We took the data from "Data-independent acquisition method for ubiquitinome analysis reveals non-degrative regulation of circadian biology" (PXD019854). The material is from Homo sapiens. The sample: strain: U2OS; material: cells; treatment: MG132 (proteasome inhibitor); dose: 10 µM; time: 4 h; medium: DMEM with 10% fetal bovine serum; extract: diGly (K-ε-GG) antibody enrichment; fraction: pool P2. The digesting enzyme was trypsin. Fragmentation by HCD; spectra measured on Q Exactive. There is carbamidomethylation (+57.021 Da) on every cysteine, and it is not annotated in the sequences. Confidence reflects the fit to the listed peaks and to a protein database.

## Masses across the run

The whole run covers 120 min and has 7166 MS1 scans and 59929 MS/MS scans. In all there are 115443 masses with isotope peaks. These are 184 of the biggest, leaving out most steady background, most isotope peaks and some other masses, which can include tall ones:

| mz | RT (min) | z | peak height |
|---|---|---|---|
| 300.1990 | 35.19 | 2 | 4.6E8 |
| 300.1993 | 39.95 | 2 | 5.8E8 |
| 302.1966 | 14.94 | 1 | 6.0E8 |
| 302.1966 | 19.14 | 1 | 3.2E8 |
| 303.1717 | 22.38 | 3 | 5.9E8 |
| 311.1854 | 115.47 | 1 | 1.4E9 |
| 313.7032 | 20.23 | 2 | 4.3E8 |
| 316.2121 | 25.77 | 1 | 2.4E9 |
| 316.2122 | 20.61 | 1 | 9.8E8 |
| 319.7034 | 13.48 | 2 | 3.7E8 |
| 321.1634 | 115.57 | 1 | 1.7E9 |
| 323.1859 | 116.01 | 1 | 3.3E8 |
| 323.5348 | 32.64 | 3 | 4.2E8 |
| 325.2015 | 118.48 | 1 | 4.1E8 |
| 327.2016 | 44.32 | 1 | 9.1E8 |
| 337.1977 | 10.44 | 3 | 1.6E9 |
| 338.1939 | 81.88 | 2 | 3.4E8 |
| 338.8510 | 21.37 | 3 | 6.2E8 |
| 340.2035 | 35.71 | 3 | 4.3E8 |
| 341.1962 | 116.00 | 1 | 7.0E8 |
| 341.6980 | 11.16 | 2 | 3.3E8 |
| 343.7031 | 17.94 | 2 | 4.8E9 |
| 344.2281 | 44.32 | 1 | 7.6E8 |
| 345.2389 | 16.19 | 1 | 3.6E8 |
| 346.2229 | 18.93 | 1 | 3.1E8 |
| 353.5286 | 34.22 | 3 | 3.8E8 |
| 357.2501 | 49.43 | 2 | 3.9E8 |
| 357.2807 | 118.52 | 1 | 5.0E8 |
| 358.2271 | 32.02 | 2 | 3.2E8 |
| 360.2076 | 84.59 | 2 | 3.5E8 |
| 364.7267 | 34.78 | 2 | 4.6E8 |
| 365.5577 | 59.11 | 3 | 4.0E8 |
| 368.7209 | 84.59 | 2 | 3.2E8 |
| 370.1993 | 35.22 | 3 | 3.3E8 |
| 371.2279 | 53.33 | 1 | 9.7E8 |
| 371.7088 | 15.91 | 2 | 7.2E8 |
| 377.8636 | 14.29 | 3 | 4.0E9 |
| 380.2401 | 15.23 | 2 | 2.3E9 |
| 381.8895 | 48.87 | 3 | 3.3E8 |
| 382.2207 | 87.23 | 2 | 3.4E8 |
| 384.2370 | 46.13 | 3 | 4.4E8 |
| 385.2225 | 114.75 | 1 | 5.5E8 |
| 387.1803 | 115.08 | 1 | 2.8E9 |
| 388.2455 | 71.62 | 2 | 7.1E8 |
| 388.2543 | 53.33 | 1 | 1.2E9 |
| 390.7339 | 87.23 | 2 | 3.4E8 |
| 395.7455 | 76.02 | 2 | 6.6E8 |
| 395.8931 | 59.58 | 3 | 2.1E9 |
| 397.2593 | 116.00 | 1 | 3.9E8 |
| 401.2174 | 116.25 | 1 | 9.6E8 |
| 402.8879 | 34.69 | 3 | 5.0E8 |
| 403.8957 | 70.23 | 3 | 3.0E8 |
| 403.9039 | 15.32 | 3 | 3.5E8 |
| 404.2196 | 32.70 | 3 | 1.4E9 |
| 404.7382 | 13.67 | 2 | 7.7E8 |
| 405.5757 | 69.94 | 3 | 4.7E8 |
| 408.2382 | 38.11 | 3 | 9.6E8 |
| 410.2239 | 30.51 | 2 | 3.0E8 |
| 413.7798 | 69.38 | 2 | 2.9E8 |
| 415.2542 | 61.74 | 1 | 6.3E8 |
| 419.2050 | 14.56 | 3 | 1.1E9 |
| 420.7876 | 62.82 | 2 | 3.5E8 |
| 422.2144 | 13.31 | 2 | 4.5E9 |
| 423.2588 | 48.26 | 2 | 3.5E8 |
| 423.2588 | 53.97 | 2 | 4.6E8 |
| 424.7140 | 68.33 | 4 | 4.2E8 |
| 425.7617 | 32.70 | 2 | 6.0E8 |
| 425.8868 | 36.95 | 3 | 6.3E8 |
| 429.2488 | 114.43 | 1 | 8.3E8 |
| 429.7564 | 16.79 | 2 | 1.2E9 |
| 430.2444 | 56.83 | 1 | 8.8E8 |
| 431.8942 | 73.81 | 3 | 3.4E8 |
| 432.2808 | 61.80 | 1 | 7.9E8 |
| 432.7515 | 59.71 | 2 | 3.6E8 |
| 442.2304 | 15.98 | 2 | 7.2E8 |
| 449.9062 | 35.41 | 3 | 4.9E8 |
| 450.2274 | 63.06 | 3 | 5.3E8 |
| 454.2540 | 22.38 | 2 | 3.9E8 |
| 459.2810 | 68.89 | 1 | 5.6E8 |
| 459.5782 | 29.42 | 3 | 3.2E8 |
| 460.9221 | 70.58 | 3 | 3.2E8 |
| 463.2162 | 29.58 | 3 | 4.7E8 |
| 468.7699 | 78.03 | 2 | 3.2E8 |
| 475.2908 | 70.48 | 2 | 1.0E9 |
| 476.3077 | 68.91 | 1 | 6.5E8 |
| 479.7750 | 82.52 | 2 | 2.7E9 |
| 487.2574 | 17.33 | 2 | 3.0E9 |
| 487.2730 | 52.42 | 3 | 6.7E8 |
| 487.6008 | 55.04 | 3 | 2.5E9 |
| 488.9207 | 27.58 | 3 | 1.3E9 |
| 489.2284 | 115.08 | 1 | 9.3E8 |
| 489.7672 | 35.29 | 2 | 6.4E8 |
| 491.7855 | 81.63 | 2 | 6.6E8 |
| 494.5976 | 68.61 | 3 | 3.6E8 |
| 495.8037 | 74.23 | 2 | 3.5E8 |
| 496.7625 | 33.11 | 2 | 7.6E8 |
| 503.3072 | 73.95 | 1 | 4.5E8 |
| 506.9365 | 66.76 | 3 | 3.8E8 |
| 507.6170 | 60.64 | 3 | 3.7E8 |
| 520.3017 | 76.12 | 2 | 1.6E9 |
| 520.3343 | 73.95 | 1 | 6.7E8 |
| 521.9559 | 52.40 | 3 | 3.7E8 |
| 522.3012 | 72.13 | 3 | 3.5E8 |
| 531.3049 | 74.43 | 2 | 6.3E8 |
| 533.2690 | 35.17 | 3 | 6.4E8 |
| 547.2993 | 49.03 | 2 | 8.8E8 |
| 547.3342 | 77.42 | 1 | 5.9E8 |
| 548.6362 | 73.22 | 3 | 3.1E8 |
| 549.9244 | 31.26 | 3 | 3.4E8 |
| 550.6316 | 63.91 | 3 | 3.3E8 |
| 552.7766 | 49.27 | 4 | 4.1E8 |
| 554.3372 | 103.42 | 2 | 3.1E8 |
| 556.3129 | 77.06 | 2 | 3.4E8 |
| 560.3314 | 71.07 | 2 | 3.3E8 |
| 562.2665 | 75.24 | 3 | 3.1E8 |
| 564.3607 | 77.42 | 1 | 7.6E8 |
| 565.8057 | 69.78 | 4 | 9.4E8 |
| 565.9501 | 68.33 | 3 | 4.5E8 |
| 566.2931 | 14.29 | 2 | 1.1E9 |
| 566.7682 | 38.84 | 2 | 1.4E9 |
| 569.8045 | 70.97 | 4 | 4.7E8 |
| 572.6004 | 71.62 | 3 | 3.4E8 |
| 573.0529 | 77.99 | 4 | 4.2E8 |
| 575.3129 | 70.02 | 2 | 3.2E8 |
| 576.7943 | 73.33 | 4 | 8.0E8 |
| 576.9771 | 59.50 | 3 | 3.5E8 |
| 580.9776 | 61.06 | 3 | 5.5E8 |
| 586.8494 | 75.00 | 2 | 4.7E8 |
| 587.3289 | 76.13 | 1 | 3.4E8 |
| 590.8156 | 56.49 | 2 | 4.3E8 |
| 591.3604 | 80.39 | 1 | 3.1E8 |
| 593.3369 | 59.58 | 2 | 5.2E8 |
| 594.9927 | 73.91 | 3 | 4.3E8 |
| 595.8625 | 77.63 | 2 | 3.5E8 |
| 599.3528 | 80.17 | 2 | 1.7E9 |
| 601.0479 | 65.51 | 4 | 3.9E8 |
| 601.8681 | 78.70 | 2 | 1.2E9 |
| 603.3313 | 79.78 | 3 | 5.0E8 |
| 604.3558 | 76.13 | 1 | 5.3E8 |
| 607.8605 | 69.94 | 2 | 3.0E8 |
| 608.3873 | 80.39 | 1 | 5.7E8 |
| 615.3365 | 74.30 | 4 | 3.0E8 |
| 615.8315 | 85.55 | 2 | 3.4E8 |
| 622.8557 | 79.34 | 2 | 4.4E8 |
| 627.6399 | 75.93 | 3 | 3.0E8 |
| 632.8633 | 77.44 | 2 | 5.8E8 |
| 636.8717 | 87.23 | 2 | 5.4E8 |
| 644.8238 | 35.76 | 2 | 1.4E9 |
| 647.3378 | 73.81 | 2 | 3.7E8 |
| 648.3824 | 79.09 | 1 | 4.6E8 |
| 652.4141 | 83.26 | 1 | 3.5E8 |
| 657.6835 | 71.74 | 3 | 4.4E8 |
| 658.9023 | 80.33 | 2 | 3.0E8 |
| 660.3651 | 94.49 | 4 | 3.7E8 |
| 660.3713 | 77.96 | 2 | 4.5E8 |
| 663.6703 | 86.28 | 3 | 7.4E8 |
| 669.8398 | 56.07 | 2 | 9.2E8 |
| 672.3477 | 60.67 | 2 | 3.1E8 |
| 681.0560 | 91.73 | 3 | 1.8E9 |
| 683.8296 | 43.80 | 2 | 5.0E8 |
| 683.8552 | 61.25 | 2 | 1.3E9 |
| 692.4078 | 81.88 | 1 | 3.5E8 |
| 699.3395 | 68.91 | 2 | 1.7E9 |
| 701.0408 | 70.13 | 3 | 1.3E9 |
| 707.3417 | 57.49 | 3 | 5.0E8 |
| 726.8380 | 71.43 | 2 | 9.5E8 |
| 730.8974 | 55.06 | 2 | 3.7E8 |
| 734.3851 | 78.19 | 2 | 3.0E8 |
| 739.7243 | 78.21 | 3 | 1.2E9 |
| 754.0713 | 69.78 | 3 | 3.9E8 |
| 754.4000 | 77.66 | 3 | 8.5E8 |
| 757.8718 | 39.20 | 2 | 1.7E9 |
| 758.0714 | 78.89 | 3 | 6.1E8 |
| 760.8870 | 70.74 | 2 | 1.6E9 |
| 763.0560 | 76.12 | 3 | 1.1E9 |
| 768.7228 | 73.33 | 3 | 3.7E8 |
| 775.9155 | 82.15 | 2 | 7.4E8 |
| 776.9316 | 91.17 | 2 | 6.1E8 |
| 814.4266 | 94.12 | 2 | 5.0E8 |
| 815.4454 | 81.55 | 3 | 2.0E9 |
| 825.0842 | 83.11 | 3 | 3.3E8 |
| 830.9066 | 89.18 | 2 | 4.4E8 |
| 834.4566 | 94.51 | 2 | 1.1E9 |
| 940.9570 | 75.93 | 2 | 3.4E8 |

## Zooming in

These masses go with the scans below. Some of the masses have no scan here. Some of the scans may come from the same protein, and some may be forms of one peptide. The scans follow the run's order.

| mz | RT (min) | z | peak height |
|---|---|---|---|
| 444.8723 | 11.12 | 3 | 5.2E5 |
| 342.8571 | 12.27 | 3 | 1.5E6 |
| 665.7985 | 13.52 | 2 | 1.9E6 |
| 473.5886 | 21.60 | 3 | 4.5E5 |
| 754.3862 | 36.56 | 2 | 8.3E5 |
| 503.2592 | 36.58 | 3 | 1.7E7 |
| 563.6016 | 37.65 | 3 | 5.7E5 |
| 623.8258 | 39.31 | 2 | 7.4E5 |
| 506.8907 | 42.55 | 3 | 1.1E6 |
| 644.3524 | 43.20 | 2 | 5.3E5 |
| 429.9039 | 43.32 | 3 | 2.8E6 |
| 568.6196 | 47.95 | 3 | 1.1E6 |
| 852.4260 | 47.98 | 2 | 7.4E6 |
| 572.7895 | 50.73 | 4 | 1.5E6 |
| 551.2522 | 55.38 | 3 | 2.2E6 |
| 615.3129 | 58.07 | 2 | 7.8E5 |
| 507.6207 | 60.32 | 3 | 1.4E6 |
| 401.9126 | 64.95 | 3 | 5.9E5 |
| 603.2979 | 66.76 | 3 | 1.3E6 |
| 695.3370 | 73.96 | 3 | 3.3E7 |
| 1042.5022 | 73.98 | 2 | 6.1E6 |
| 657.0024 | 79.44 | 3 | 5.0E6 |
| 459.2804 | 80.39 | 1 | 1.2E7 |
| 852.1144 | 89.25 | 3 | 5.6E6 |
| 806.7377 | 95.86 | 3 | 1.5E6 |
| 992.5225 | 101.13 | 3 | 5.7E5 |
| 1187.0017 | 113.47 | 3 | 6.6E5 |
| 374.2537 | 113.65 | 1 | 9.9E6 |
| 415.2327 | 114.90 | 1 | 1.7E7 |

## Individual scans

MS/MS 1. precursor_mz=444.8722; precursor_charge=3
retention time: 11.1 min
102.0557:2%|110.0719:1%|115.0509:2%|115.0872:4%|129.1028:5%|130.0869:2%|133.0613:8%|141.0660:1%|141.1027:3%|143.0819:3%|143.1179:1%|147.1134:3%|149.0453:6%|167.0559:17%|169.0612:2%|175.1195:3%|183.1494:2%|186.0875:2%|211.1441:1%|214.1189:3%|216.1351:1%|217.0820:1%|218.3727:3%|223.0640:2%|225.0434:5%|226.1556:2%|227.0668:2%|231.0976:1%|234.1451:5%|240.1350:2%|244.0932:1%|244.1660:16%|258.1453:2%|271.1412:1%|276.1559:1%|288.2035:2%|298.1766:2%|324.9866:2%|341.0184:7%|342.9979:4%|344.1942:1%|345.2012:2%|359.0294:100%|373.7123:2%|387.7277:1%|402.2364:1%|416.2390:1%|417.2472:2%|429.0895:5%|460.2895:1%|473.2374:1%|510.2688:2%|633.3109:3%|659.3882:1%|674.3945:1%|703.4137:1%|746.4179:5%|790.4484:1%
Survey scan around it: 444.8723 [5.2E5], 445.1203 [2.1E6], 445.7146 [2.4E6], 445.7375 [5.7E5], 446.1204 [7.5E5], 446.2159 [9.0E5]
Interpretation: NNK[GG]SEDESAPK
Match probability: 90%
Protein: cAMP and cAMP-inhibited cGMP 3',5'-cyclic phosphodiesterase 10A (PDE10A, Q9Y233)
What each peak is:
y2 244.1660
y1-H2O 129.1028
y1 147.1134
imm. E 102.0557
y2-H2O 226.1556
y3-NH3 298.1766
y1-NH3 130.0869
y4 402.2364

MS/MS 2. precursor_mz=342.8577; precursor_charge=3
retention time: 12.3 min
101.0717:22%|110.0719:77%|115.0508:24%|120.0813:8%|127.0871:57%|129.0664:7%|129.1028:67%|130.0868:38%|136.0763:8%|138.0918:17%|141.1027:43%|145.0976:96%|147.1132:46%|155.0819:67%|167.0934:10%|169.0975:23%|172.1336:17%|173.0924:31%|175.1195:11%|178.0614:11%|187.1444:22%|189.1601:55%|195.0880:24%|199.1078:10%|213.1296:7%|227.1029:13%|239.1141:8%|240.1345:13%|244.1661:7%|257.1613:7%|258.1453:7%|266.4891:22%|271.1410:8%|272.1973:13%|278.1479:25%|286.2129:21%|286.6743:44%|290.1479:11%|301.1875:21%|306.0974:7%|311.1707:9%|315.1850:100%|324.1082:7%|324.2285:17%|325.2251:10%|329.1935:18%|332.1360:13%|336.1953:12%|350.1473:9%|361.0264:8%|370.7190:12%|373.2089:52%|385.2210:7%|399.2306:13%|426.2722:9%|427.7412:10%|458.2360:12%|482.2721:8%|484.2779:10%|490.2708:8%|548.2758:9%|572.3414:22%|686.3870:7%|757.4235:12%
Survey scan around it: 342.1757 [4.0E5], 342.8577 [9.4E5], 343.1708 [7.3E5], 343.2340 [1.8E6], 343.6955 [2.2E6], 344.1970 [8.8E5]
Interpretation: TAPAAK[GG]PEK
Match probability: 85%
Protein: Tuberin (TSC2, P49815)
What each peak is:
a2 145.0976
b2-H2O 155.0819
y1-H2O 129.1028
y3 373.2089
y1 147.1132
y1-NH3 130.0868
b2 173.0924
APA internal 240.1345
y6 757.4235
y7++ 427.7412
APAA internal 311.1707
PAAK[GG] internal 482.2721
y2-H2O 258.1453
y5 686.3870
AAK[GG] internal 385.2210

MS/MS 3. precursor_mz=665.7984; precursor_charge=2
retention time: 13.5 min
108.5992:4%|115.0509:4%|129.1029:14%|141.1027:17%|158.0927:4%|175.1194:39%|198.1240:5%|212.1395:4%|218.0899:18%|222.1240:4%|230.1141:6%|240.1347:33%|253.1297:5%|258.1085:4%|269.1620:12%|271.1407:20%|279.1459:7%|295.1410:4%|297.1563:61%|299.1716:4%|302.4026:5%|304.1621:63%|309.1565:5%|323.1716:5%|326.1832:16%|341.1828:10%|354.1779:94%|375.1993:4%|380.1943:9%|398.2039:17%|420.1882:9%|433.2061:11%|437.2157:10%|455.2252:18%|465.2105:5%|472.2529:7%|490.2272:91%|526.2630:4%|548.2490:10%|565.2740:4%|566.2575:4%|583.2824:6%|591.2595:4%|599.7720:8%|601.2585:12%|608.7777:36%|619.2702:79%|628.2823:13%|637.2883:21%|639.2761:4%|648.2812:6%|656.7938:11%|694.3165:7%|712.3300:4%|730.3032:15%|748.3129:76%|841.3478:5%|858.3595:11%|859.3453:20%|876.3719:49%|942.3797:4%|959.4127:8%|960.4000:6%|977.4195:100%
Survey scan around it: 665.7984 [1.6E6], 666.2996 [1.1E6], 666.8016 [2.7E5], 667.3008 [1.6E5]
Interpretation: [Gln->pyro-Glu]-QK[GG]TQEEGEER
Match probability: 99%
Protein: Diablo IAP-binding mitochondrial protein (DIABLO, Q9NR28)
What each peak is:
y8 977.4195
b2 354.1779
y4 490.2272
y5 619.2702
y6 748.3129
y2 304.1621
y7 876.3719
y1 175.1194
y7-NH3 859.3453
b3 455.2252
a2 326.1832
y6-H2O 730.3032
y5-H2O 601.2585
y7-H2O 858.3595
y3 433.2061
p-H2O++ 656.7938
b3-H2O 437.2157
y8-H2O 959.4127
b5-H2O 694.3165
K[GG]TQ internal 472.2529
TQ internal 230.1141
b4 583.2824
y8-NH3 960.4000
QE internal 258.1085
b4-NH3 566.2575
b4-H2O 565.2740
y1-NH3 158.0927
b5 712.3300

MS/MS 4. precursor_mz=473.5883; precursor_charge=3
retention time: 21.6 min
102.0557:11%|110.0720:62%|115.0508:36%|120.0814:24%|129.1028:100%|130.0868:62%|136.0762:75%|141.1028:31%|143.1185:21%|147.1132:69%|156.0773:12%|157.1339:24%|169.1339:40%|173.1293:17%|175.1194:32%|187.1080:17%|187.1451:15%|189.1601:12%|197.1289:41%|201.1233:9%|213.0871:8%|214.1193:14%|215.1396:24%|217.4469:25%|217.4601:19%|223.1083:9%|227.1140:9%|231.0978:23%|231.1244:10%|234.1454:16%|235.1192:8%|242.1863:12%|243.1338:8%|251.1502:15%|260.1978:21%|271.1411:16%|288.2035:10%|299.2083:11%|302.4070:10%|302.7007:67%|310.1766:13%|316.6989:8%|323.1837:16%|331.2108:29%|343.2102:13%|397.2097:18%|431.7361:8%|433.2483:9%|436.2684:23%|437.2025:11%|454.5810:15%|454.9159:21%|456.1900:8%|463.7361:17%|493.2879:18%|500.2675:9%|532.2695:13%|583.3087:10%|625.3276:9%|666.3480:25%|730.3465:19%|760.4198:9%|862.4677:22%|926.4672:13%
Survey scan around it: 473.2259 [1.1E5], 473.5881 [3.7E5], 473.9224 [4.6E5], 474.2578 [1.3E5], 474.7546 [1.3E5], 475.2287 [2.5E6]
Interpretation: LK[GG]HPVM[Oxidation]SVSYK
Match probability: 99%
Protein: Proton-activated chloride channel (PACC1, Q9H813)
What each peak is:
y1-H2O 129.1028
imm. Y 136.0762
y1 147.1132
y1-NH3 130.0868
imm. H 110.0720
y6-CH4SO 666.3480
y8-CH4SO 862.4677
y6 730.3465
y3 397.2097
b3 493.2879
y8++ 463.7361
y9++ 532.2695
y2 310.1766
y8 926.4672
SVSY internal 437.2025
y5 583.3087
y9-CH4SO++ 500.2675
y8-CH4SO++ 431.7361

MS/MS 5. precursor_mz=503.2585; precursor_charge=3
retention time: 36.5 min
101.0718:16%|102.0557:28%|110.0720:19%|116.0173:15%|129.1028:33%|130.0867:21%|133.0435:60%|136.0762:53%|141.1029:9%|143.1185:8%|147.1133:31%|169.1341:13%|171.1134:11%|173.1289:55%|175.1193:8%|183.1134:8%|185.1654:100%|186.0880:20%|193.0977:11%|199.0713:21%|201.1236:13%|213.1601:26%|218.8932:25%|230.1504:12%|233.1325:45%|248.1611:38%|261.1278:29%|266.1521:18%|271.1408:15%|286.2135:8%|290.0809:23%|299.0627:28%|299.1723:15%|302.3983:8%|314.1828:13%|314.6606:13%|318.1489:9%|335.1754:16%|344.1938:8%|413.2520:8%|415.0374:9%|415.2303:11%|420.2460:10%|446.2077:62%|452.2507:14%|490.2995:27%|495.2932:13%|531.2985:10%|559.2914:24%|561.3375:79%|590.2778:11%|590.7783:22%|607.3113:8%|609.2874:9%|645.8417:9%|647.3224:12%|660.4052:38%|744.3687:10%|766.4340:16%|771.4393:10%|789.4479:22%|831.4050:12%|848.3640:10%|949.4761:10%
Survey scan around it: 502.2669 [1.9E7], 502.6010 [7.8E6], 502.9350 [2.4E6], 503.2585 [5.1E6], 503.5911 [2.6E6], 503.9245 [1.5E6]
Interpretation: M[Oxidation]IGQICEVAK[GG]TK
Match probability: 99%
Protein: Tuberin (TSC2, P49815)
What each peak is:
y4 561.3375
b4 446.2077
imm. C(cam) 133.0435
a2 233.1325
y2 248.1611
y5 660.4052
y1-H2O 129.1028
y1 147.1133
b2 261.1278
imm. E 102.0557
y3 490.2995
b5 559.2914
y6 789.4479
y1-NH3 130.0867
imm. Q 101.0718
IGQ internal 299.1723
b5-CH4SO 495.2932
y2-H2O 230.1504
AK[GG]T internal 415.2303
a5 531.2985
y6-H2O 771.4393
y7 949.4761
b7 848.3640
b3 318.1489
VAK[GG] internal 413.2520

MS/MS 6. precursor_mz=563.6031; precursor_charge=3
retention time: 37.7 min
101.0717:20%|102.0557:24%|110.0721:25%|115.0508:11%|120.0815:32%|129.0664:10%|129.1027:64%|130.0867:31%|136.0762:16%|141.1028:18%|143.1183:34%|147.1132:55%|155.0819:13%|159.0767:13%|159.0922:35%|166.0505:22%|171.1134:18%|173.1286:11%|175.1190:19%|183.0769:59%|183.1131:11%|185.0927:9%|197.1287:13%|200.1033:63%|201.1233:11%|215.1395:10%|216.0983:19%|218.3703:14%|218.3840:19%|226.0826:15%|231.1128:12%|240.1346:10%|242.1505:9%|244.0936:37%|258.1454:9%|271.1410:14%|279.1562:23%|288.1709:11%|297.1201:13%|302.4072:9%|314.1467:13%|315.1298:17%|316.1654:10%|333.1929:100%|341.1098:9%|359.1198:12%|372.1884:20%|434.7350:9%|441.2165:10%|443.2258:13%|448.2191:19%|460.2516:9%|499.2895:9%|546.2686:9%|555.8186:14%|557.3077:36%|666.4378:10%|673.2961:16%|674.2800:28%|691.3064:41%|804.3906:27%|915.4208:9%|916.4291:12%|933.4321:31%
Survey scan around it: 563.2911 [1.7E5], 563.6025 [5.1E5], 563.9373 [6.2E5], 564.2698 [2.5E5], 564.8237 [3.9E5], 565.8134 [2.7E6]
Interpretation: AQNEAK[GG]EIQDDWK
Match probability: 99%
Protein: Neuronal acetylcholine receptor subunit alpha-3 (CHRNA3, P32297)
What each peak is:
y2 333.1929
y1-H2O 129.1027
b2 200.1033
b2-NH3 183.0769
y1 147.1132
y5 691.3064
NE internal 244.0936
imm. W 159.0922
y1-NH3 130.0867
y7 933.4321
y5-NH3 674.2800
y6 804.3906
imm. E 102.0557
K[GG]E internal 372.1884
imm. Q 101.0717
y3 448.2191
y3-NH3++ 216.0983
NEA internal 315.1298
y5-H2O 673.2961
NE-H2O internal 226.0826
b3 314.1467
EAK[GG] internal 443.2258
b3-NH3 297.1201
QDD internal 359.1198
y2-NH3 316.1654
IQ internal 242.1505
y7-H2O 915.4208

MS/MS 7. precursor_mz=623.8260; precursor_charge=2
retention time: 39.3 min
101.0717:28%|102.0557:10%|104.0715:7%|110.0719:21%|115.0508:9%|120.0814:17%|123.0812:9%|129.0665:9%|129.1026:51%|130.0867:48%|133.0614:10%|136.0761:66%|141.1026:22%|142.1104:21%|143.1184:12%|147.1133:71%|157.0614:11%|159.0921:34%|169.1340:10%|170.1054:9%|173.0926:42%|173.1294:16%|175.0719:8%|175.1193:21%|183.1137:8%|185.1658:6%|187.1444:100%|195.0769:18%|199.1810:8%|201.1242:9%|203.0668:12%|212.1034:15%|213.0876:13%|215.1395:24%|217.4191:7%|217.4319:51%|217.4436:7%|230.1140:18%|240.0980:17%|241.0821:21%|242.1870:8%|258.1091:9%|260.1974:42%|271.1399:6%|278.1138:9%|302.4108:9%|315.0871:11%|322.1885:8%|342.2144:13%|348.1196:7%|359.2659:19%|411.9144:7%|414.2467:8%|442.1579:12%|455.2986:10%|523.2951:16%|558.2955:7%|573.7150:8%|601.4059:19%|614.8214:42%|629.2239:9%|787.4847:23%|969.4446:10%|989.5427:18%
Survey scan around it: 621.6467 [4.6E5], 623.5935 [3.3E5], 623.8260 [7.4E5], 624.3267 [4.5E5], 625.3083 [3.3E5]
Interpretation: QESDWK[GG]VLK
Match probability: 99%
Protein: Tuberin (TSC2, P49815)
What each peak is:
y1 147.1133
y1-H2O 129.1026
y1-NH3 130.0867
p-H2O++ 614.8214
y2 260.1974
imm. W 159.0921
a1 101.0717
y5 787.4847
b2-NH3 241.0821
y3 359.2659
y4 601.4059
a2 230.1140
y7 989.5427
b2-H2O 240.0980
b4-H2O 442.1579
b7-H2O 969.4446
imm. E 102.0557
K[GG]VL internal 455.2986
b2 258.1091
b5-NH3 629.2239
y2-H2O 242.1870

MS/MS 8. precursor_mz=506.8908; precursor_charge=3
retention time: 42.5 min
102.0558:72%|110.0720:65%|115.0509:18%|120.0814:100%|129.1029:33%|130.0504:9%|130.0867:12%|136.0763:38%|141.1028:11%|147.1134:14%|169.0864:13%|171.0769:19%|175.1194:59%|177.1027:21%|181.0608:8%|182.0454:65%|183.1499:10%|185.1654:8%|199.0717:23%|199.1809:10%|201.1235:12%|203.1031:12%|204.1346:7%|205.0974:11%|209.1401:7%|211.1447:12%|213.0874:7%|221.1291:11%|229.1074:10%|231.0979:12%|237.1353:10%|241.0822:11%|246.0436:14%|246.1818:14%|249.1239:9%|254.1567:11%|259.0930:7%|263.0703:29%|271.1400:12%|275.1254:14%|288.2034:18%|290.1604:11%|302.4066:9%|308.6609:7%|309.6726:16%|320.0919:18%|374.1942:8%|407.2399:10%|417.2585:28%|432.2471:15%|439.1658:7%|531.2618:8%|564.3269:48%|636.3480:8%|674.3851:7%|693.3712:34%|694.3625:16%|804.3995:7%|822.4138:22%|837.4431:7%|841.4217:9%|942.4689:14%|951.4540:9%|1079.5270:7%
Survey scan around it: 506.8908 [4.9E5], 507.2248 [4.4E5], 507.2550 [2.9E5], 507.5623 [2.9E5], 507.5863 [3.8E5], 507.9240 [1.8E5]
Interpretation: DM[Oxidation]GFTEEEFK[GG]R
Match probability: 99%
Protein: Adenosine deaminase (ADA, P00813)
What each peak is:
imm. F 120.0814
imm. E 102.0558
y1 175.1194
y3 564.3269
y4 693.3712
b2 263.0703
y2 417.2585
b2-CH4SO 199.0717
y5 822.4138
b3 320.0919
y6 951.4540
y5-H2O 804.3995

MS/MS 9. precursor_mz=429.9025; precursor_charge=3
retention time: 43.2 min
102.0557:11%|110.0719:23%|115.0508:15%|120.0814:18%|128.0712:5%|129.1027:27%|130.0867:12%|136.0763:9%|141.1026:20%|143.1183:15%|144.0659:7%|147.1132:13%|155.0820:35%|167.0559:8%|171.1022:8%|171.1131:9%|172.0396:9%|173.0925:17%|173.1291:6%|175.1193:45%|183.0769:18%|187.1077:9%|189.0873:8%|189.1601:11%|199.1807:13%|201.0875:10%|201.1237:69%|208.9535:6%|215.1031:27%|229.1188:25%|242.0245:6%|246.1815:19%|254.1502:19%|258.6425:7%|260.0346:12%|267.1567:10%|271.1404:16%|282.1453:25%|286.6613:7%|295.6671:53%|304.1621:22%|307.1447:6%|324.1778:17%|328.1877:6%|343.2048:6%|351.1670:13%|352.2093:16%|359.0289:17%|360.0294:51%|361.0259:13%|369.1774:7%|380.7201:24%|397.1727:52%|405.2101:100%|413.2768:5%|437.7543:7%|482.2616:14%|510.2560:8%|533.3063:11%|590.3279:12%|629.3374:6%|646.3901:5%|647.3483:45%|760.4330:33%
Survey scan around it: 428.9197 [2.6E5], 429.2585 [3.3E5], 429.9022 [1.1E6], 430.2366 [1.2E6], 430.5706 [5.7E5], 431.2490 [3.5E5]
Interpretation: EAVDILK[GG]TER
Match probability: 99%
Protein: Adenosine deaminase (ADA, P00813)
What each peak is:
y3 405.2101
b4-H2O 397.1727
y4 647.3483
y1 175.1193
y5 760.4330
b3-H2O 282.1453
y5++ 380.7201
y2 304.1621
b2-H2O 183.0769
y4++ 324.1778
a2 173.0925
a1 102.0557
b2 201.0875
b5-H2O 510.2560
y4-H2O 629.3374
VDI internal 328.1877

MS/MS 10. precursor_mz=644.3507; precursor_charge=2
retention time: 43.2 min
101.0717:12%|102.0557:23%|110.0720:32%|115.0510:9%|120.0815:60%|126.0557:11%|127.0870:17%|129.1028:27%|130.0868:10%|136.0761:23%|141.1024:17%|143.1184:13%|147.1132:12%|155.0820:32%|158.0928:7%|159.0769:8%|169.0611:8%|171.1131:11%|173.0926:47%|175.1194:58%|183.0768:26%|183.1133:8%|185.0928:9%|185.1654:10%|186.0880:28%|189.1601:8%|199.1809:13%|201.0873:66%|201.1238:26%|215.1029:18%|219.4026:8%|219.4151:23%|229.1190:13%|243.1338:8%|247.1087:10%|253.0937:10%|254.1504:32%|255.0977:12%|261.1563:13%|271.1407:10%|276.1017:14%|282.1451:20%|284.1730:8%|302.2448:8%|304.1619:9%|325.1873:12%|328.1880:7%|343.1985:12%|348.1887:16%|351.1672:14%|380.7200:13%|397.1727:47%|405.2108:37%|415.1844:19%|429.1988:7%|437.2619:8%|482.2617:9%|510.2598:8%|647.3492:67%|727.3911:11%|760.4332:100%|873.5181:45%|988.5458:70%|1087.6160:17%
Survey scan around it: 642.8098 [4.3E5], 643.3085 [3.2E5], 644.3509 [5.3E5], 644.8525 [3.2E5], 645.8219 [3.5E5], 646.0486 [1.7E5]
Same neutral mass as scan 9, in a different charge state and at about the same time. Shared peaks include scan 9's b2, y1, y2, y3, y4, y5 and y5++.
Interpretation: EAVDILK[GG]TER
Match probability: 99%
Protein: Adenosine deaminase (ADA, P00813)
What each peak is:
y5 760.4332
y7 988.5458
y4 647.3492
b2 201.0873
y1 175.1194
a2 173.0926
b4-H2O 397.1727
y6 873.5181
y3 405.2108
b2-H2O 183.0768
DI-CO internal 201.1238
a1 102.0557
b3-H2O 282.1451
b4 415.1844
VD internal 215.1029
y8 1087.6160
AV-CO internal 143.1184
DI internal 229.1190
y5++ 380.7200
AV internal 171.1131
y2 304.1619
y6++ 437.2619
b5-H2O 510.2598
VDI internal 328.1880
y1-NH3 158.0928

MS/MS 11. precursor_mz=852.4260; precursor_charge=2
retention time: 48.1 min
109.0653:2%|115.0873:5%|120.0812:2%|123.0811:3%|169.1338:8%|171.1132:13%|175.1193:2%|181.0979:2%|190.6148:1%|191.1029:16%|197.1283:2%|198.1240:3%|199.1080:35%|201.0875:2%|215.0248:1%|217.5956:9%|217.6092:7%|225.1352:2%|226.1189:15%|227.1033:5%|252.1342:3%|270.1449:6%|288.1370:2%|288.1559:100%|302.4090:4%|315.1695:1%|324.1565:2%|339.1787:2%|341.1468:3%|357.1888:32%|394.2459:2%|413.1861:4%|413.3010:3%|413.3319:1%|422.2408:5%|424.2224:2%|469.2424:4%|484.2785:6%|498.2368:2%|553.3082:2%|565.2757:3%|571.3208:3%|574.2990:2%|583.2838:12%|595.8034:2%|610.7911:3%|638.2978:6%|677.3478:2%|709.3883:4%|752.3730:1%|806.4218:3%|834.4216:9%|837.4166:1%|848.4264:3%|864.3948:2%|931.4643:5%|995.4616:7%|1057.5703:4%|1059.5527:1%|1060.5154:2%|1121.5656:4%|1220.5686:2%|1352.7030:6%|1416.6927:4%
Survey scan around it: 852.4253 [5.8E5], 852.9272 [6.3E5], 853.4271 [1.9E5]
Interpretation: GGK[GG]PEPPAM[Oxidation]PQPVPTA
Match probability: 90%
Protein: Small ribosomal subunit protein uS3 (RPS3, P23396)
What each peak is:
y3 288.1559
PT internal 199.1080
b3 357.1888
y2 191.1029
PQ internal 226.1189
PT-CO internal 171.1132
b5 583.2838
PV-CO internal 169.1338
b9 995.4616
y3-H2O 270.1449
PPAM[Oxidation]PQ internal 638.2978
b13-CH4SO 1352.7030
y5 484.2785
PE internal 227.1033
b9-CH4SO 931.4643
PQPV internal 422.2408
K[GG]PE internal 469.2424
y11-CH4SO 1057.5703
y11 1121.5656
PPAM[Oxidation] internal 413.1861
y7 709.3883
b13 1416.6927
PQ-CO internal 198.1240
b8 848.4264
b11++ 610.7911
b5-H2O 565.2757
b3-H2O 339.1787
b11 1220.5686
PEP internal 324.1565
PT-H2O internal 181.0979
PV internal 197.1283
b9++ 498.2368

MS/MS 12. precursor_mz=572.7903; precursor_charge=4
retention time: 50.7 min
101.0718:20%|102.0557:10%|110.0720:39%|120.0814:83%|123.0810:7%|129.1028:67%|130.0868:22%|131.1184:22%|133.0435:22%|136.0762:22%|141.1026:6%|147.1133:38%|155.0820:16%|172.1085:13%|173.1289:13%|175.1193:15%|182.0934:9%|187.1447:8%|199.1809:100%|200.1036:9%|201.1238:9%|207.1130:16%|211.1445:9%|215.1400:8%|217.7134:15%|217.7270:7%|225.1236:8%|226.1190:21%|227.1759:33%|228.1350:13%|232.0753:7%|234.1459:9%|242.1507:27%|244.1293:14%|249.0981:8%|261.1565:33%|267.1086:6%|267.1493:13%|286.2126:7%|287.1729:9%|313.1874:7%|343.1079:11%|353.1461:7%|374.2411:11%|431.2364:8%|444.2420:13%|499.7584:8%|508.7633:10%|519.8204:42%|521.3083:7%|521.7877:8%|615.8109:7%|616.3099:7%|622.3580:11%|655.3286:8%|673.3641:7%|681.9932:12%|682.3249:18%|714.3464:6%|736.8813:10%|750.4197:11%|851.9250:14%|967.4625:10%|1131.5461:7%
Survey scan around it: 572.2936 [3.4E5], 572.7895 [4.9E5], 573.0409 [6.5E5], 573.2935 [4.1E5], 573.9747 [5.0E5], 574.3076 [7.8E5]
Interpretation: ILQACTEK[GG]VDEHQTFLNK
Match probability: 99%
Protein: FAST kinase domain-containing protein 3, mitochondrial (FASTKD3, Q14CZ7)
What each peak is:
a2 199.1809
imm. F 120.0814
y1-H2O 129.1028
imm. H 110.0720
y1 147.1133
y2 261.1565
b2 227.1759
LQ internal 242.1507
y1-NH3 130.0868
imm. C(cam) 133.0435
imm. Q 101.0718
y2-NH3 244.1293
y13++ 851.9250
LN internal 228.1350
QA-CO internal 172.1085
y7++ 444.2420
y6 750.4197
y3 374.2411
y5 622.3580
y8++ 508.7633
imm. E 102.0557
y11++ 736.8813
y15++ 967.4625
QA internal 200.1036
y8-H2O++ 499.7584
EH-H2O internal 249.0981
y4 521.3083
y10++ iso1 616.3099
y10++ 615.8109
LQA internal 313.1874
AC internal 232.0753
y9 1131.5461
EH internal 267.1086

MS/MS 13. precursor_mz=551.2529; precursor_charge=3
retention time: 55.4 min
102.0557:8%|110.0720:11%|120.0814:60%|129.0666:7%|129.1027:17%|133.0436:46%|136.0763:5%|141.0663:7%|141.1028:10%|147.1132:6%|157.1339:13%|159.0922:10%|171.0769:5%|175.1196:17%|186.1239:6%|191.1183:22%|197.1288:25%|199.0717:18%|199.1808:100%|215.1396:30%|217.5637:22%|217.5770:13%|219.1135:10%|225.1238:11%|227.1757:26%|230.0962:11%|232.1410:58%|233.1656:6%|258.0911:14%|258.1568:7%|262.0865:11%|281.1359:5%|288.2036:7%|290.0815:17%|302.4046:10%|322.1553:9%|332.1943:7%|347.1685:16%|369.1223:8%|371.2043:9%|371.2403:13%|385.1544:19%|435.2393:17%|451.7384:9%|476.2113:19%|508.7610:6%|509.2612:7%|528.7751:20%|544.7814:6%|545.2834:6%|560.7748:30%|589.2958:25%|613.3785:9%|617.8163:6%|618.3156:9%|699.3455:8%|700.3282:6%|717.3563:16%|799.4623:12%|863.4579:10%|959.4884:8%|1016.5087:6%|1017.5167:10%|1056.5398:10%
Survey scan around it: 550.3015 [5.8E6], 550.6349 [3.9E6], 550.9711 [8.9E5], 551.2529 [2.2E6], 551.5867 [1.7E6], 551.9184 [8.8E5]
Interpretation: ELCEPCWK[GG]LM[Oxidation]R
Match probability: 99%
Protein: Tuberin (TSC2, P49815)
What each peak is:
imm. C(cam) 133.0436
y7++ 560.7748
a2 215.1396
y7-CH4SO++ 528.7751
b3-H2O 385.1544
y3 435.2393
y1 175.1196
y3-CH4SO 371.2403
y5-CH4SO 799.4623
b2-H2O 225.1238
imm. W 159.0922
y5 863.4579
y7-CH4SO 1056.5398
y4-CH4SO 613.3785
y2 322.1553
a1 102.0557
y6-CH4SO 959.4884
y2-CH4SO 258.1568

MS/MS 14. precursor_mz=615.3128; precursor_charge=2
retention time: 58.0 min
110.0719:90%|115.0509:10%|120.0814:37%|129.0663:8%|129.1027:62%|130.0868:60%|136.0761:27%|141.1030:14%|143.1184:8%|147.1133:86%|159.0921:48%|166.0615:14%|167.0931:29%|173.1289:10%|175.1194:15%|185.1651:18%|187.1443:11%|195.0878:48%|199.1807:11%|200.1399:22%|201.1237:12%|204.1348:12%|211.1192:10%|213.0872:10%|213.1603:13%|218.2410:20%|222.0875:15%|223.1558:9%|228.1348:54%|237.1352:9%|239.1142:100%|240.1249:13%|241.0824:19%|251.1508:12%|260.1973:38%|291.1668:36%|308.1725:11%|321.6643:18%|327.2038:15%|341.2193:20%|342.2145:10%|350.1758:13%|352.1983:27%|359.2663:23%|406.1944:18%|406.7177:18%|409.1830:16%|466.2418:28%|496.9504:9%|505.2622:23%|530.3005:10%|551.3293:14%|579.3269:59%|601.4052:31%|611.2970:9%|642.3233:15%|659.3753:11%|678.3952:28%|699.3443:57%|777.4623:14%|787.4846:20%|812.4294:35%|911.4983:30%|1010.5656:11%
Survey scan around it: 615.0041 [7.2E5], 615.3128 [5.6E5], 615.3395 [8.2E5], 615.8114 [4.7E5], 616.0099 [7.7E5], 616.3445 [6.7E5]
Against scan 7, the neutral mass is about 17.03 Da lighter. Shared peaks include scan 7's y1, y2, y3, y4 and y5. Shifted by that mass: scan 7's b2 to 241.0824.
Interpretation: [Gln->pyro-Glu]-QESDWK[GG]VLK
Match probability: 99%
Protein: Tuberin (TSC2, P49815)
What each peak is:
y1 147.1133
y1-H2O 129.1027
y1-NH3 130.0868
imm. W 159.0921
y2 260.1973
y4 601.4052
y3 359.2663
y5 787.4846
b2 241.0824
a2 213.0872

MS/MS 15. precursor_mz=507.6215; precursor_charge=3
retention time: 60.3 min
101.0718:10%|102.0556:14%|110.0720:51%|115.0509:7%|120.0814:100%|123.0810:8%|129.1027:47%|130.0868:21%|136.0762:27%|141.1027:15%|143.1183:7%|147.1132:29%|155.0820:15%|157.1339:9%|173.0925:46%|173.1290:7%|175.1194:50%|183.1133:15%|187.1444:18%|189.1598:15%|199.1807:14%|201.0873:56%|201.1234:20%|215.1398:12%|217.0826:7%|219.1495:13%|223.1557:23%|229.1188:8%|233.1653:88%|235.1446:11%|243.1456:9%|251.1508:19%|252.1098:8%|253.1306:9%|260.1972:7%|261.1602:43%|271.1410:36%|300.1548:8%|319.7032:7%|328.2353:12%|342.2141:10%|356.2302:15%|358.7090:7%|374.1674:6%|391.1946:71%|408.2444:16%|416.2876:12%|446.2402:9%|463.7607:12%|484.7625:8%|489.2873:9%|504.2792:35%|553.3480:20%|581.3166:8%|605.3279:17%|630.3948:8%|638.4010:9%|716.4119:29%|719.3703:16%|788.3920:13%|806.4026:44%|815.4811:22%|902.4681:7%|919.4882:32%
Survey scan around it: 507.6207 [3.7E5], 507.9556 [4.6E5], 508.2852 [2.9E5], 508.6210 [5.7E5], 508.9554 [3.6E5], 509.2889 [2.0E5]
Interpretation: IFVK[GG]ISNTISER
Match probability: 99%
Protein: Polyunsaturated fatty acid 5-lipoxygenase (ALOX5, P09917)
What each peak is:
imm. F 120.0814
a2 233.1653
y3 391.1946
y1 175.1194
y7 806.4026
b2 261.1602
y4 504.2792
y8 919.4882
IS internal 201.1234
TI-CO internal 187.1444
y5 605.3279
y6 719.3703
K[GG]I internal 356.2302
IS-H2O internal 183.1133
imm. E 102.0556
y7-H2O 788.3920
TI internal 215.1398
K[GG]I-CO internal 328.2353
VK[GG] internal 342.2141
FVK[GG] internal 489.2873
y9++ 581.3166
SE internal 217.0826
y8-NH3 902.4681
IS-CO internal 173.1290
y3-NH3 374.1674

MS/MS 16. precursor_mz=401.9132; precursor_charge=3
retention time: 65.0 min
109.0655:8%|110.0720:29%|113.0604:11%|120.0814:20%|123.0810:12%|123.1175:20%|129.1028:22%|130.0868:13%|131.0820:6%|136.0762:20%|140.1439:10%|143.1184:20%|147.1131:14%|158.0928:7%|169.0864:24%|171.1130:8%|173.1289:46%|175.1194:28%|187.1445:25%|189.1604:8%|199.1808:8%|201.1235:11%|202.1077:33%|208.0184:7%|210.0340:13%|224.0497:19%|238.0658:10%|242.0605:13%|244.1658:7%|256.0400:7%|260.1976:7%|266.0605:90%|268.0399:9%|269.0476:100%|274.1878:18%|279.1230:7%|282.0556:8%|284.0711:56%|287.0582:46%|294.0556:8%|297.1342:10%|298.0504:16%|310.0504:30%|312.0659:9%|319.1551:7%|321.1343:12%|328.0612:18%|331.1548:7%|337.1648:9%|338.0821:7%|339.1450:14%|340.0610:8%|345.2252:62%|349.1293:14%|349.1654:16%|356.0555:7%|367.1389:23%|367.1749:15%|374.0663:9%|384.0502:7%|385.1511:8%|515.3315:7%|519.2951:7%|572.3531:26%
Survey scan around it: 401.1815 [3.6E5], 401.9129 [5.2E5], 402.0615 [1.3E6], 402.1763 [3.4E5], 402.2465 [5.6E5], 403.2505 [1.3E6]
Interpretation: YK[GG]LLGGLAVR
Match probability: 90%
Protein: Small ribosomal subunit protein uS3 (RPS3, P23396)
What each peak is:
y3 345.2252
y1 175.1194
y6 572.3531
imm. Y 136.0762
y2 274.1878
b3 519.2951
y5 515.3315
y1-NH3 158.0928

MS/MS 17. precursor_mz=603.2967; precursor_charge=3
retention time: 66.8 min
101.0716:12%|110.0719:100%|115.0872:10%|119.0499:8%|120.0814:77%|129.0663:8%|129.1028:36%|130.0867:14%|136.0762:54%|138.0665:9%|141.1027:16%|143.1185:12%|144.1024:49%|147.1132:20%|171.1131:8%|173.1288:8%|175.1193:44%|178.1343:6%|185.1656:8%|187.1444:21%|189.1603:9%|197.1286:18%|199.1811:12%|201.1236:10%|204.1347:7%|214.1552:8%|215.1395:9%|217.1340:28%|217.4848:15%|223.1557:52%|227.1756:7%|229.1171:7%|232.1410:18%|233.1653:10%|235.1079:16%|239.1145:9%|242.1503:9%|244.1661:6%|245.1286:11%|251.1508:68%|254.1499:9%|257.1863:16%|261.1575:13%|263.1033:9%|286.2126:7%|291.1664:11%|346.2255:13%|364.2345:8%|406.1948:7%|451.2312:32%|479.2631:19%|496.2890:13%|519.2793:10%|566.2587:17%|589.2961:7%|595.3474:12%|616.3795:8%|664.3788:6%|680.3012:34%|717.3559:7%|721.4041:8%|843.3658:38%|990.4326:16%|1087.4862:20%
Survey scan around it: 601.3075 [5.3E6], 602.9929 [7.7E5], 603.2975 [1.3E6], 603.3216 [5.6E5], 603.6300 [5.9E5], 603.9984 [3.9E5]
Interpretation: HLLDK[GG]PFYNDFER
Match probability: 99%
Protein: Polyunsaturated fatty acid 5-lipoxygenase (ALOX5, P09917)
What each peak is:
imm. H 110.0719
imm. F 120.0814
b2 251.1508
imm. Y 136.0762
a2 223.1557
y1 175.1193
y6 843.3658
y5 680.3012
y3 451.2312
PF-CO internal 217.1340
y8 1087.4862
b4 479.2631
y4 566.2587
DF-CO internal 235.1079
y7 990.4326
b3-H2O 346.2255
LL-CO internal 199.1811
PF internal 245.1286
LD-CO internal 201.1236
DF internal 263.1033
b3 364.2345
b5 721.4041
LD internal 229.1171
LL internal 227.1756

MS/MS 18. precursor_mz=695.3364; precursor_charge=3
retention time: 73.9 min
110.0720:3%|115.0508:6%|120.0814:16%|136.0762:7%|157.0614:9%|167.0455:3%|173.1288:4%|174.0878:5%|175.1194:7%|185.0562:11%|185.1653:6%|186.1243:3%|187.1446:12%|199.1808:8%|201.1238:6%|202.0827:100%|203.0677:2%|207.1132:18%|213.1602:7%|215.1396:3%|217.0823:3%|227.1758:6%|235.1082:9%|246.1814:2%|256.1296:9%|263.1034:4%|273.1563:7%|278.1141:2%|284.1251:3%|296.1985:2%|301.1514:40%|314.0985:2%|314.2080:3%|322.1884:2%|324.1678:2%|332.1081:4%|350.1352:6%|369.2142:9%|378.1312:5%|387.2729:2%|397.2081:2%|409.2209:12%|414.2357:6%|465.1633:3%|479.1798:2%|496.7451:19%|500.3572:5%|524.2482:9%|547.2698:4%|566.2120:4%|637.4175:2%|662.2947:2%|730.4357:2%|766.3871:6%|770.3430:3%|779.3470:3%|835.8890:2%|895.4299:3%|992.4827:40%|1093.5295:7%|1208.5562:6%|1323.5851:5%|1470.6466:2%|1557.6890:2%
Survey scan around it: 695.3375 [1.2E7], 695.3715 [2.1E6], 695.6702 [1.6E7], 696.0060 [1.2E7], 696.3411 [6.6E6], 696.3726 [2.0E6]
Interpretation: SNVLLSFDDTPEK[GG]DSFR
Match probability: 99%
Protein: Tuberin (TSC2, P49815)
What each peak is:
b2 202.0827
y7 992.4827
b3 301.1514
y7++ 496.7451
SF-CO internal 207.1132
imm. F 120.0814
y3 409.2209
b2-NH3 185.0562
y4 524.2482
SF internal 235.1082
LL-CO internal 199.1808
y8 1093.5295
y1 175.1194
VL internal 213.1602
a3 273.1563
b4 414.2357
LL internal 227.1758
y9 1208.5562
y5 766.3871
VL-CO internal 185.1653
SFD internal 350.1352
LS internal 201.1238
FDD internal 378.1312
y10 1323.5851
a2 174.0878
DDT internal 332.1081
FD internal 263.1034
y8++ 547.2698
LS-CO internal 173.1288
DT internal 217.0823
y12-H2O++ 770.3430
SFDD internal 465.1633
y12++ 779.3470
LLS internal 314.2080
b3-NH3 284.1251
y6 895.4299
DS internal 203.0677
y2 322.1884
y12 1557.6890
b4-NH3 397.2081
y13++ 835.8890
y11 1470.6466
y10++ 662.2947
LLS-H2O internal 296.1985
DDT-H2O internal 314.0985
FDDT internal 479.1798

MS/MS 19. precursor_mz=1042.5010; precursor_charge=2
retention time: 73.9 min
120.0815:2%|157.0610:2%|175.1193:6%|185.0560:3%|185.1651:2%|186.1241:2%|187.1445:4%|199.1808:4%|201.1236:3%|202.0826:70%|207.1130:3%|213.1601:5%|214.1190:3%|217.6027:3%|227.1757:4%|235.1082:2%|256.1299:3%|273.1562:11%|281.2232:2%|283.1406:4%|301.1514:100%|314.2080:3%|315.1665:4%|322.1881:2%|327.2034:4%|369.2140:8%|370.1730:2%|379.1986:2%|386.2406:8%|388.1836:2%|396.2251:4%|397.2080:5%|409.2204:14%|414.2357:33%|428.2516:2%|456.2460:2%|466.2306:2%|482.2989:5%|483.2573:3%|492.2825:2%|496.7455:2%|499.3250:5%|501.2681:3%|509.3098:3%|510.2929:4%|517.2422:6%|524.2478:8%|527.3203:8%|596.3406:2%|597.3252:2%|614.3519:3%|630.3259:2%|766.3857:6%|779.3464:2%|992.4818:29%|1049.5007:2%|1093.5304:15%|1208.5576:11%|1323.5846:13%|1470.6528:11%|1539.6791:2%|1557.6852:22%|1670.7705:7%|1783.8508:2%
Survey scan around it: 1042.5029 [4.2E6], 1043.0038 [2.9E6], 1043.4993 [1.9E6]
The same neutral mass as scan 18, at another charge and at about the same time. The peaks in common include scan 18's y5, y7, y8, y9, y10, y11, y12 and y12++.
Interpretation: SNVLLSFDDTPEK[GG]DSFR
Match probability: 99%
Protein: Tuberin (TSC2, P49815)
What each peak is:
b3 301.1514
b2 202.0826
b4 414.2357
y7 992.4818
y12 1557.6852
y8 1093.5304
y3 409.2204
y10 1323.5846
a3 273.1562
y9 1208.5576
y11 1470.6528
b5 527.3203
y4 524.2478
a4 386.2406
y13 1670.7705
y1 175.1193
y5 766.3857
VL internal 213.1601
a5 499.3250
b4-NH3 397.2080
b4-H2O 396.2251
LL internal 227.1757
LL-CO internal 199.1808
b5-NH3 510.2929
NVL internal 327.2034
b3-H2O 283.1406
LLS internal 314.2080
b6 614.3519
b2-NH3 185.0560
b5-H2O 509.3098
LS internal 201.1236
NV internal 214.1190
SF-CO internal 207.1130
y2 322.1881
imm. F 120.0815
y12++ 779.3464
y12-H2O 1539.6791
VL-CO internal 185.1651
b6-H2O 596.3406
SF internal 235.1082
y14 1783.8508
NV-CO internal 186.1241
b6-NH3 597.3252

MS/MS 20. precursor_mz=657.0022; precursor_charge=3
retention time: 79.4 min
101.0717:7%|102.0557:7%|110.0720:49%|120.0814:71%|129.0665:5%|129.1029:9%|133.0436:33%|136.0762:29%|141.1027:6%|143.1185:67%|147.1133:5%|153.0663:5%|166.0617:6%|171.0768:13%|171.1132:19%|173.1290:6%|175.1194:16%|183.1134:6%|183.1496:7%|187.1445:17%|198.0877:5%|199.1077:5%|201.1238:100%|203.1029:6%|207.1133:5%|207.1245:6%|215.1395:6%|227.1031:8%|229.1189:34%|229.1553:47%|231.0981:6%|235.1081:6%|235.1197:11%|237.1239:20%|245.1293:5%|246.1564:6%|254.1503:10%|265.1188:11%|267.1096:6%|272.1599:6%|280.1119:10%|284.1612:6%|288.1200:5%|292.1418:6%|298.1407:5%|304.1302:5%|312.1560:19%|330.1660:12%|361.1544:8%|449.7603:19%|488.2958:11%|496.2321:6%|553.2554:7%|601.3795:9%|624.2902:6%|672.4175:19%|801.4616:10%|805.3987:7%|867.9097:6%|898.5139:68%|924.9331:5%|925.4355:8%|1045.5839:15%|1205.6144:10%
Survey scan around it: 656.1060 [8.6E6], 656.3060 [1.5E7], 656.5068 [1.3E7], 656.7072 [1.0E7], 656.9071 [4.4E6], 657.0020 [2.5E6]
Interpretation: DLTYASLCFPEAIK[GG]AR
Match probability: 99%
Protein: Polyunsaturated fatty acid 5-lipoxygenase (ALOX5, P09917)
What each peak is:
a2 201.1238
imm. F 120.0814
y7 898.5139
b2 229.1189
imm. C(cam) 133.0436
imm. Y 136.0762
TY-CO internal 237.1239
y7++ 449.7603
y5 672.4175
b3-H2O 312.1560
LT-CO internal 187.1445
y1 175.1194
y8 1045.5839
b3 330.1660
y3 488.2958
TY internal 265.1188
y6 801.4616
y9 1205.6144
ASL-H2O internal 254.1503
y4 601.3795
PE internal 227.1031
SLC internal 361.1544
imm. E 102.0557
YA internal 235.1081
y2 246.1564
LT internal 215.1395
ASL internal 272.1599
PEA internal 298.1407
YA-CO internal 207.1133
PE-CO internal 199.1077
FP internal 245.1293

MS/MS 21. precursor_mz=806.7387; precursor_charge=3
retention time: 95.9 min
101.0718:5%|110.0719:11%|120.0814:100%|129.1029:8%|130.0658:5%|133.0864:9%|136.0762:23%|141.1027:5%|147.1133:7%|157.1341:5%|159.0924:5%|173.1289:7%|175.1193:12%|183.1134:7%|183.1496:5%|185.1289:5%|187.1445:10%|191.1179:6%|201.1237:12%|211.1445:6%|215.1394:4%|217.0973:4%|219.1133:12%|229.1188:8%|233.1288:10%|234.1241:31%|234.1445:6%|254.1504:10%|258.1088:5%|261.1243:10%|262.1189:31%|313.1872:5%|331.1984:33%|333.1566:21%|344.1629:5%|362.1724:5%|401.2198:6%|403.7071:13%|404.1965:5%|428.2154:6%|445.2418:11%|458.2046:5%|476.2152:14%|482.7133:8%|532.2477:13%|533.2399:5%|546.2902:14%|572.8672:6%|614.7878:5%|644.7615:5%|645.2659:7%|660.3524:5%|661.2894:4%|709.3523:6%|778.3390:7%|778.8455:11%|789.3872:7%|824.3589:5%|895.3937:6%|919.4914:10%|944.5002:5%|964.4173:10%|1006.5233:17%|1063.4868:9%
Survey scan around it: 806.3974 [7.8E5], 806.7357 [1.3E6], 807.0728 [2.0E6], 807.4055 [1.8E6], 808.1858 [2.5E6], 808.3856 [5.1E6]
Interpretation: NFAAEQYASVFAISLPYTNPSK
Match probability: 99%
Protein: Tuberin (TSC2, P49815)
What each peak is:
imm. F 120.0814
y3 331.1984
a2 234.1241
b2 262.1189
imm. Y 136.0762
b3 333.1566
y9 1006.5233
PYTN internal 476.2152
y5 546.2902
y7++ 403.7071
IS internal 201.1237
FA internal 219.1133
y4 445.2418
PY internal 261.1243
y8 919.4914
PY-CO internal 233.1288
b9-H2O 964.4173
b10-H2O 1063.4868
y1-H2O 129.1029
IS-H2O internal 183.1134
IS-CO internal 173.1289
y7-NH3 789.3872
y1 147.1133
y6 709.3523
LP internal 211.1445
FA-CO internal 191.1179
y4-NH3 428.2154
y2 234.1445
b8 895.3937
AI-CO internal 157.1341
LP-CO internal 183.1496
PYT internal 362.1724
PYT-H2O internal 344.1629
b4 404.1965
imm. Q 101.0718
b5 533.2399
y12-H2O++ 660.3524
EQ internal 258.1088
y3-H2O 313.1872
b7 824.3589
AI internal 185.1289
b6 661.2894

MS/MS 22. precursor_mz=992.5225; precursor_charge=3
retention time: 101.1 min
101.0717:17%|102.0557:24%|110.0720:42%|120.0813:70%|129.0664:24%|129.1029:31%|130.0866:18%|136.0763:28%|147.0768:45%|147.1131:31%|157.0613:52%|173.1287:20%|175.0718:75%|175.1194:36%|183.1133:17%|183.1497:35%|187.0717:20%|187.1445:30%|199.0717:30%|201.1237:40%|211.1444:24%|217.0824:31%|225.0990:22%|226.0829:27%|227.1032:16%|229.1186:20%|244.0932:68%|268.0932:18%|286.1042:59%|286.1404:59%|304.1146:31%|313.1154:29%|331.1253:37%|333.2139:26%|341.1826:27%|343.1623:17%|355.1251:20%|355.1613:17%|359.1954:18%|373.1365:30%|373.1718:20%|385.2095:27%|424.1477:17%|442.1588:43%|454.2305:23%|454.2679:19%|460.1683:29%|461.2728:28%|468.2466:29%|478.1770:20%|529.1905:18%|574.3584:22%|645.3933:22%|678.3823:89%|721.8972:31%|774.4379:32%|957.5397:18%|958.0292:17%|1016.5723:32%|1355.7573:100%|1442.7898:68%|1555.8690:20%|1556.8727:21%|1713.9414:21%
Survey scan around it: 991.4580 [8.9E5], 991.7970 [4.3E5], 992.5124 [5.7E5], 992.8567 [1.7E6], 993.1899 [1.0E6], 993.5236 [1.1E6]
Interpretation: SSSSESVDAVLSLSALSPEIK[GG]EAIQSVK
Match probability: 99%
Protein: Neuronal acetylcholine receptor subunit alpha-3 (CHRNA3, P32297)
What each peak is:
y11 1355.7573
y11++ 678.3823
b2 175.0718
y12 1442.7898
b3-H2O 244.0932
SSE-H2O internal 286.1042
VDA internal 286.1404
b2-H2O 157.0613
a2 147.0768
LS internal 201.1237
b4-H2O 331.1253
y8 1016.5723
y7 774.4379
SE internal 217.0824
y1-H2O 129.1029
y12++ 721.8972
y1 147.1131
SSE internal 304.1146
SE-H2O internal 199.0717
b5-H2O 460.1683
y4 461.2728
VDAV internal 385.2095
y3 333.2139
imm. E 102.0557
y5 574.3584
y6 645.3933
y13 iso1 1556.8727
y15 1713.9414
DA internal 187.0717
SVDA internal 373.1718
b5 478.1770
y13 1555.8690
LS-CO internal 173.1287
y17++ 957.5397
y1-NH3 130.0866
SLSA internal 359.1954
imm. Q 101.0717
LS-H2O internal 183.1133
PE internal 227.1032

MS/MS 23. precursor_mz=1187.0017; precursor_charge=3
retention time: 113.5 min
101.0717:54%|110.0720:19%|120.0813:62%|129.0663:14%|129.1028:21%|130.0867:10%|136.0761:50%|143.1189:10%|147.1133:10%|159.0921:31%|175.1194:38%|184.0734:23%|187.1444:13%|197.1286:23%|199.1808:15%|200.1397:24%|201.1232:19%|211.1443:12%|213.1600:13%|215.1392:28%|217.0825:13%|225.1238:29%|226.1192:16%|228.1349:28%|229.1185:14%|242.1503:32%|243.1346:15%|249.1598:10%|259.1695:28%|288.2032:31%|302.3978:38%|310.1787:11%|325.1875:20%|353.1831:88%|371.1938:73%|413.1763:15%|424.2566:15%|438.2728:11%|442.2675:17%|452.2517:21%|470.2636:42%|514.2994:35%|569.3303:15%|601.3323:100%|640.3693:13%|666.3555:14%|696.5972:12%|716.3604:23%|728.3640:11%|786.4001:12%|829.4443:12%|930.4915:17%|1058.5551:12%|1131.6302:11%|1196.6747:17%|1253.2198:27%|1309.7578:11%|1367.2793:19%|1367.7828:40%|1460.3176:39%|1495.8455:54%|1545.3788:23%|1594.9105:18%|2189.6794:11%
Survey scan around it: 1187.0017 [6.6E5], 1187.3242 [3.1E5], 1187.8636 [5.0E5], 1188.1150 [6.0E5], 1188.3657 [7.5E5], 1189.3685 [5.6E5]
Interpretation: ELQVVAWDILLNIIERLLQQLQTLDSPELR
Match probability: 99%
Protein: Tuberin (TSC2, P49815)
What each peak is:
y5 601.3323
b3-H2O 353.1831
b3 371.1938
imm. Q 101.0717
y25++ 1495.8455
b4 470.2636
y23++ iso1 1367.7828
y24++ 1460.3176
y1 175.1194
y4 514.2994
LQ internal 242.1503
imm. W 159.0921
y2 288.2032
b2-H2O 225.1238
QV internal 228.1349
a2 215.1392
y21++ 1253.2198
QV-CO internal 200.1397
y6 716.3604
y26++ 1545.3788
b4-H2O 452.2517
DI-CO internal 201.1232
y23++ 1367.2793
y27++ 1594.9105
a4 442.2675
y20++ 1196.6747
y8 930.4915
b5 569.3303
b2 243.1346
DI internal 229.1185
b6 640.3693
y7 829.4443
y9 1058.5551
y22++ 1309.7578
y19-NH3++ 1131.6302

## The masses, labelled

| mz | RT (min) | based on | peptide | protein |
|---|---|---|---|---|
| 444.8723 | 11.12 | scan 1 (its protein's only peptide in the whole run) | NNK[GG]SEDESAPK | PDE10A (rests on one peptide) |
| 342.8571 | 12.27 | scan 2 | TAPAAK[GG]PEK | TSC2 |
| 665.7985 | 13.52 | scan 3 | [Gln->pyro-Glu]-QK[GG]TQEEGEER | DIABLO |
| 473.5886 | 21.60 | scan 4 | LK[GG]HPVM[Oxidation]SVSYK | PACC1 |
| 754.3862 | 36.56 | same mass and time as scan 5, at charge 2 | M[Oxidation]IGQICEVAK[GG]TK | TSC2 |
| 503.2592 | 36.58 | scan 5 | M[Oxidation]IGQICEVAK[GG]TK | TSC2 |
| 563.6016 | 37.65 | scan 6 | AQNEAK[GG]EIQDDWK | CHRNA3 |
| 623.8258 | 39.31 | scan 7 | QESDWK[GG]VLK | TSC2 |
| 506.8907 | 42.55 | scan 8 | DM[Oxidation]GFTEEEFK[GG]R | ADA |
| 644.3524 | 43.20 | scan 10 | EAVDILK[GG]TER | ADA |
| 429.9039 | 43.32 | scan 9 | EAVDILK[GG]TER | ADA |
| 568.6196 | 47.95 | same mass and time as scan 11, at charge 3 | GGK[GG]PEPPAM[Oxidation]PQPVPTA | RPS3 |
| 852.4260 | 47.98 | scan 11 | GGK[GG]PEPPAM[Oxidation]PQPVPTA | RPS3 |
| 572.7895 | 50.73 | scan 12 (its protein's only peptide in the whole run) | ILQACTEK[GG]VDEHQTFLNK | FASTKD3 (rests on one peptide) |
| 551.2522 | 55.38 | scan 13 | ELCEPCWK[GG]LM[Oxidation]R | TSC2 |
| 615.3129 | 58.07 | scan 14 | [Gln->pyro-Glu]-QESDWK[GG]VLK | TSC2 |
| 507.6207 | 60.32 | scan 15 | IFVK[GG]ISNTISER | ALOX5 |
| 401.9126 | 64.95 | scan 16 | YK[GG]LLGGLAVR | RPS3 |
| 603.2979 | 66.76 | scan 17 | HLLDK[GG]PFYNDFER | ALOX5 |
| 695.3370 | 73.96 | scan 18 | SNVLLSFDDTPEK[GG]DSFR | TSC2 |
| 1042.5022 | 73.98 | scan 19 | SNVLLSFDDTPEK[GG]DSFR | TSC2 |
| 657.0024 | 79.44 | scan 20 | DLTYASLCFPEAIK[GG]AR | ALOX5 |
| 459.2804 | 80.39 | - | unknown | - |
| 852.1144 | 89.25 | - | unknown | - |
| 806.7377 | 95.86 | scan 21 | NFAAEQYASVFAISLPYTNPSK | TSC2 |
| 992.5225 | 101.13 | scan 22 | SSSSESVDAVLSLSALSPEIK[GG]EAIQSVK | CHRNA3 |
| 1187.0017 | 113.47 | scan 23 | ELQVVAWDILLNIIERLLQQLQTLDSPELR | TSC2 |
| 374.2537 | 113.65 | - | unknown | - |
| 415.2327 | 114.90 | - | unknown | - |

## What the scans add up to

- Scans 2, 5, 7, 13, 14, 18, 19, 21 and 23: 7 peptides of Tuberin (TSC2, P49815). These scans cover residues 60-71, 251-261, 352-381, 699-707, 859-880, 918-934 and 1160-1168 of its 1807 residues.
- Scans 6 and 22: 2 peptides of Neuronal acetylcholine receptor subunit alpha-3 (CHRNA3, P32297). These scans cover residues 422-449 and 457-469 of its 505 residues.
- Scans 8, 9 and 10: 2 peptides of Adenosine deaminase (ADA, P00813). These scans cover residues 226-235 and 314-324 of its 363 residues.
- Scans 11 and 16: 2 peptides of Small ribosomal subunit protein uS3 (RPS3, P23396). These scans cover residues 107-116 and 228-243 of its 243 residues.
- Scans 15, 17 and 20: 3 peptides of Polyunsaturated fatty acid 5-lipoxygenase (ALOX5, P09917). These scans cover residues 36-48, 211-222 and 443-458 of its 674 residues.